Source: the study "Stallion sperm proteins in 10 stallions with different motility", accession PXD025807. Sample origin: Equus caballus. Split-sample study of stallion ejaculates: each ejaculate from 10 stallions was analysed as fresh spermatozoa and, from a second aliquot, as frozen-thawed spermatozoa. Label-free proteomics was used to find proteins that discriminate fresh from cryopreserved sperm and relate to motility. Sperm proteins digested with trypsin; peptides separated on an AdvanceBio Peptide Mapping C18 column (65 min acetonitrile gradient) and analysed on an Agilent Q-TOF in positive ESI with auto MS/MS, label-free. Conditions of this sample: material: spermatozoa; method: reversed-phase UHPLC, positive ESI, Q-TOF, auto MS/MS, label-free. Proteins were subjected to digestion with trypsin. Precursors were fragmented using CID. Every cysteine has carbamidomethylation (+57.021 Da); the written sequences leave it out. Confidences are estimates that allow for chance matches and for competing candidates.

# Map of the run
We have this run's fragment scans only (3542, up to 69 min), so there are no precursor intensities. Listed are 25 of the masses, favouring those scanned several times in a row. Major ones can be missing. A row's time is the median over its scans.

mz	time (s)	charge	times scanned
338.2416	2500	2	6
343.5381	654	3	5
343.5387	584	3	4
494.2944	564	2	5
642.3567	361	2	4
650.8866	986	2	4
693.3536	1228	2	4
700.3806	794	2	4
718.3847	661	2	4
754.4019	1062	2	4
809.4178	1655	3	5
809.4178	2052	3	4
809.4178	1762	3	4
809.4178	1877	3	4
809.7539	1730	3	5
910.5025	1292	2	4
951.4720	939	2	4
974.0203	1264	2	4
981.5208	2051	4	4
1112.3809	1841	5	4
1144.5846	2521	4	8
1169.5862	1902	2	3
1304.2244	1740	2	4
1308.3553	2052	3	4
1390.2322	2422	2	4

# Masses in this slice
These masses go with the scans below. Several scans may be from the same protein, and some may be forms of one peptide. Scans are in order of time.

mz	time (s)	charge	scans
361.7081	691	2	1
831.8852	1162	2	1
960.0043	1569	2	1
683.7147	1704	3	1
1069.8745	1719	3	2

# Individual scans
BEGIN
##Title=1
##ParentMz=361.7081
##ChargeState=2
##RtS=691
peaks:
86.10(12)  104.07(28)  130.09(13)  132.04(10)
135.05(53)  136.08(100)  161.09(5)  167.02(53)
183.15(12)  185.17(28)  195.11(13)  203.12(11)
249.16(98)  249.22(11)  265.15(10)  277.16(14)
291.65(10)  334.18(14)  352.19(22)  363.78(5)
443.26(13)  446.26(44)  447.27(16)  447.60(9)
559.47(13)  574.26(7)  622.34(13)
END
Fragment ions: [(334.18, "b3"), (447.27, "b4"), (86.10, "imm(L/I)"), (136.08, "imm(Y)")]
Match: GLYLASV
Conf.: weak, 60%
Competing matches: none of these, weak, 40%
From: Protein SAAL1 (SAAL1, A0A5F5Q4E3), if the peptide is right

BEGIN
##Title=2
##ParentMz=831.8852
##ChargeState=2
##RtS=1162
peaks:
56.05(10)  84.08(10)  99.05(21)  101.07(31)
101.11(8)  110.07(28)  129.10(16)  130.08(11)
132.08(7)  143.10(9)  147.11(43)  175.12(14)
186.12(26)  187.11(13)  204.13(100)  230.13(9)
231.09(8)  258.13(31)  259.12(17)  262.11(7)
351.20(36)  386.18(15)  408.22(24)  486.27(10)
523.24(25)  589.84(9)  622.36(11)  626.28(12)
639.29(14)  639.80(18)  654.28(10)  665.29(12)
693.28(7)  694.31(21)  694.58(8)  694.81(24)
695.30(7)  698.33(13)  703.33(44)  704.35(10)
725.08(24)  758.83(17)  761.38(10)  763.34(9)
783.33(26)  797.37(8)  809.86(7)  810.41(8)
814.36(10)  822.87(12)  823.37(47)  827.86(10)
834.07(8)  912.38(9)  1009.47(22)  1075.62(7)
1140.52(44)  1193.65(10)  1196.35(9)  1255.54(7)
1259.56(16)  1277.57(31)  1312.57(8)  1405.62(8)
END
Fragment ions: [(147.11, "y1"), (204.13, "y2"), (351.20, "y3"), (408.22, "y4"), (622.36, "y6"), (1009.47, "y9"), (1140.52, "y10"), (1277.57, "y11"), (639.29, "y11++"), (1405.62, "y12"), (703.33, "y12++"), (258.13, "b2"), (386.18, "b3"), (523.24, "b4"), (654.28, "b5"), (783.33, "b6"), (912.38, "b7"), (1255.54, "b10"), (1312.57, "b11"), (758.83, "b13++"), (129.10, "y1-H2O"), (186.12, "y2-H2O"), (187.11, "y2-NH3"), (1259.56, "y11-H2O"), (694.31, "y12-H2O++"), (694.81, "y12-NH3++"), (230.13, "a2"), (626.28, "a5"), (822.87, "precursor-H2O++"), (823.37, "precursor-NH3++"), (84.08, "imm(K-NH3)"), (101.07, "imm(Q)"), (101.11, "imm(K)"), (110.07, "imm(H)"), (639.80, "y11++ 13C")]
Match: AWQHMEEETLGFGK
Conf.: very strong, 99%
From: Acrosin-binding protein (ACRBP, A0A9L0R2I4)

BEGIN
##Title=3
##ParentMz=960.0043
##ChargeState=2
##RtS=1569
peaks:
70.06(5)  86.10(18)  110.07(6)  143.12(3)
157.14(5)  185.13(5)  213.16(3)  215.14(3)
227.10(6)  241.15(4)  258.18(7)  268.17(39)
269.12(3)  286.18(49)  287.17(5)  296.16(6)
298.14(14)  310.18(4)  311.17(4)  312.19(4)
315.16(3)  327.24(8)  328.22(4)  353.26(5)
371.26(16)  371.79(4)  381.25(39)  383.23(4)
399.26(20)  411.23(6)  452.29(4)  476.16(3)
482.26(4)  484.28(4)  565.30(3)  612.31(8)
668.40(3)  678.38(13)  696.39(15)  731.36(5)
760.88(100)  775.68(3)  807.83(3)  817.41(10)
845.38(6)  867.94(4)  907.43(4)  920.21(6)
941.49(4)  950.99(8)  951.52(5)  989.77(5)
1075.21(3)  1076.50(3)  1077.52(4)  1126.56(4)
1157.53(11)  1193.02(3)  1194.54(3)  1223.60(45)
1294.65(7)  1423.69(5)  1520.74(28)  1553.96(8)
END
Fragment ions: [(310.18, "y2"), (845.38, "y6"), (1126.56, "y9"), (1223.60, "y10"), (612.31, "y10++"), (1294.65, "y11"), (1423.69, "y12"), (1520.74, "y13"), (760.88, "y13++"), (817.41, "y14++"), (867.94, "y15++"), (185.13, "b2"), (286.18, "b3"), (399.26, "b4"), (696.39, "b7"), (268.17, "b3-H2O"), (381.25, "b4-H2O"), (678.38, "b7-H2O"), (258.18, "a3"), (371.26, "a4"), (950.99, "precursor-H2O++"), (215.14, "internal TL"), (227.10, "internal PE"), (298.14, "internal PEA"), (383.23, "internal ATLP"), (411.23, "internal LPEA"), (70.06, "imm(P)"), (86.10, "imm(L/I)")]
Match: LATLPEAPPAIDWAYYK
Conf.: very strong, 99%
From: ATP synthase peripheral stalk subunit d (ATP5PD, A0A9L0TAI0)

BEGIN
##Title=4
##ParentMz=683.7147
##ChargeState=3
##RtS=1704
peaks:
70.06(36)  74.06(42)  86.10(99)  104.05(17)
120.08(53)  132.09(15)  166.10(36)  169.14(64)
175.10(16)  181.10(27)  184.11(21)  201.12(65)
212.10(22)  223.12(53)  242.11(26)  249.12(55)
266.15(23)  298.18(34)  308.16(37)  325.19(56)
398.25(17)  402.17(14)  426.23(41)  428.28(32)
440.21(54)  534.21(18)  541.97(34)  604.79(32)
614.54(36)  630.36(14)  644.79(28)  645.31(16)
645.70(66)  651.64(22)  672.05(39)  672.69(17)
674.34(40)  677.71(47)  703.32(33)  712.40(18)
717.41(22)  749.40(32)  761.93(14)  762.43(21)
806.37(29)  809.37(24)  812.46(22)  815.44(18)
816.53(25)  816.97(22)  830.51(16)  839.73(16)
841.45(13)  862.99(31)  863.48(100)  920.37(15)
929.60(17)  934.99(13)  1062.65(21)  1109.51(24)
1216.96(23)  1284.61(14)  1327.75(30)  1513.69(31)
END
Fragment ions: [(74.06, "y1++"), (428.28, "y4"), (816.53, "y7"), (929.60, "y8"), (712.40, "y12++"), (761.93, "y13++"), (812.46, "y14++"), (862.99, "y15++"), (645.70, "y17+++"), (212.10, "b2"), (325.19, "b3"), (426.23, "b4"), (308.16, "b3-NH3"), (184.11, "a2"), (677.71, "precursor-H2O+++"), (70.06, "imm(P)"), (86.10, "imm(L/I)"), (120.08, "imm(F)"), (762.43, "y13++ 13C")]
Match: NPLTTVEDSYLFKLPALK
Conf.: very strong, 99%
From: LRRC37A/B like protein 1 C-terminal domain-containing protein (LOC100063851, A0A9L0T5T2)

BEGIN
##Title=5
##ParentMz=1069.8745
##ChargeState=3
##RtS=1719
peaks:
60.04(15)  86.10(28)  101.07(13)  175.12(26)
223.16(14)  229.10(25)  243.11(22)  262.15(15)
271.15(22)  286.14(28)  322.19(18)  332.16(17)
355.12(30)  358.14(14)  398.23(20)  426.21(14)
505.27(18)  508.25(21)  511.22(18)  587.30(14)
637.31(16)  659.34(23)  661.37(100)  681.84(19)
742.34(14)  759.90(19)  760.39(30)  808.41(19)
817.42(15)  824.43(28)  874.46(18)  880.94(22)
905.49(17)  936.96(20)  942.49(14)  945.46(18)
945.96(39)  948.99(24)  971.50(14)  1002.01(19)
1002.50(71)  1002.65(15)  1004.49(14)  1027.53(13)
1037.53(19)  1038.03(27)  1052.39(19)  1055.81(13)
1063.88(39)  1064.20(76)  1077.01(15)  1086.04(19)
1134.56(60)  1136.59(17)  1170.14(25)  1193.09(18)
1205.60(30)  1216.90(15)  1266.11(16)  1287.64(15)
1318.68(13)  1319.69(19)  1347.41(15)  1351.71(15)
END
Fragment ions: [(175.12, "y1"), (322.19, "y2"), (661.37, "y5"), (824.43, "y6"), (971.50, "y7"), (1134.56, "y8"), (1205.60, "y9"), (1318.68, "y10"), (508.25, "b5"), (681.84, "b12++"), (759.90, "b14++"), (880.94, "b16++"), (945.46, "b17++"), (1002.01, "b18++"), (1037.53, "b19++"), (874.46, "b8-H2O"), (1004.49, "b9-NH3"), (808.41, "b15-NH3++"), (936.96, "b17-NH3++"), (1063.88, "precursor-H2O+++"), (1064.20, "precursor-NH3+++"), (229.10, "internal PM"), (243.11, "internal NQ"), (358.14, "internal EPM"), (86.10, "imm(L/I)"), (945.96, "b17++ 13C"), (1038.03, "b19++ 13C"), (1319.69, "y10 13C")]
Match: EGIHAQQKEPMIGVNQELAYFYPELFR
Conf.: strong, 90%
From: Alpha-S1-casein (CSN1S1, P02662, Bos taurus), a common contaminant

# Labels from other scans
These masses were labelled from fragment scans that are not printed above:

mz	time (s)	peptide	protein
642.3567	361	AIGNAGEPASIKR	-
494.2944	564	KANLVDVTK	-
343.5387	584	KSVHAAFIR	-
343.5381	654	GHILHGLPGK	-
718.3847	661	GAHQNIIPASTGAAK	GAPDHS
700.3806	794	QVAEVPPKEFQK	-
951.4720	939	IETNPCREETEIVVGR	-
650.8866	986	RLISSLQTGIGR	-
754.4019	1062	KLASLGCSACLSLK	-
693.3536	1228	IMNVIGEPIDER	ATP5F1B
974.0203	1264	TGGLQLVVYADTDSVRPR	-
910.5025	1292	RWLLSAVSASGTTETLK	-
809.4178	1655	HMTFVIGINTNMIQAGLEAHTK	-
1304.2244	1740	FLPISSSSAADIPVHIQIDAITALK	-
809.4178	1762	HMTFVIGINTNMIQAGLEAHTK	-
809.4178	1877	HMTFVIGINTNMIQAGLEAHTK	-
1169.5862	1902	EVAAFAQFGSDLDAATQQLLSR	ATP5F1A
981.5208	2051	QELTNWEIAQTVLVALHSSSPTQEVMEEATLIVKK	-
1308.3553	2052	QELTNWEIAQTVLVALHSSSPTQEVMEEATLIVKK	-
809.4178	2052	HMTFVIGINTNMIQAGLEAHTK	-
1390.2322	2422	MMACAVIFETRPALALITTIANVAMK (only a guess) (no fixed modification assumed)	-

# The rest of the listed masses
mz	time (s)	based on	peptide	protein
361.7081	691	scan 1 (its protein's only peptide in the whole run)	GLYLASV (uncertain)	SAAL1, if the peptide is right (rests on one peptide)
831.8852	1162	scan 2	AWQHMEEETLGFGK	ACRBP
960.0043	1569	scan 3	LATLPEAPPAIDWAYYK	ATP5PD
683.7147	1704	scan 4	NPLTTVEDSYLFKLPALK	LRRC37A/B like protein 1 C-terminal domain-containing protein (A0A9L0T5T2)
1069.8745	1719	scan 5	EGIHAQQKEPMIGVNQELAYFYPELFR	CSN1S1 of Bos taurus, a contaminant
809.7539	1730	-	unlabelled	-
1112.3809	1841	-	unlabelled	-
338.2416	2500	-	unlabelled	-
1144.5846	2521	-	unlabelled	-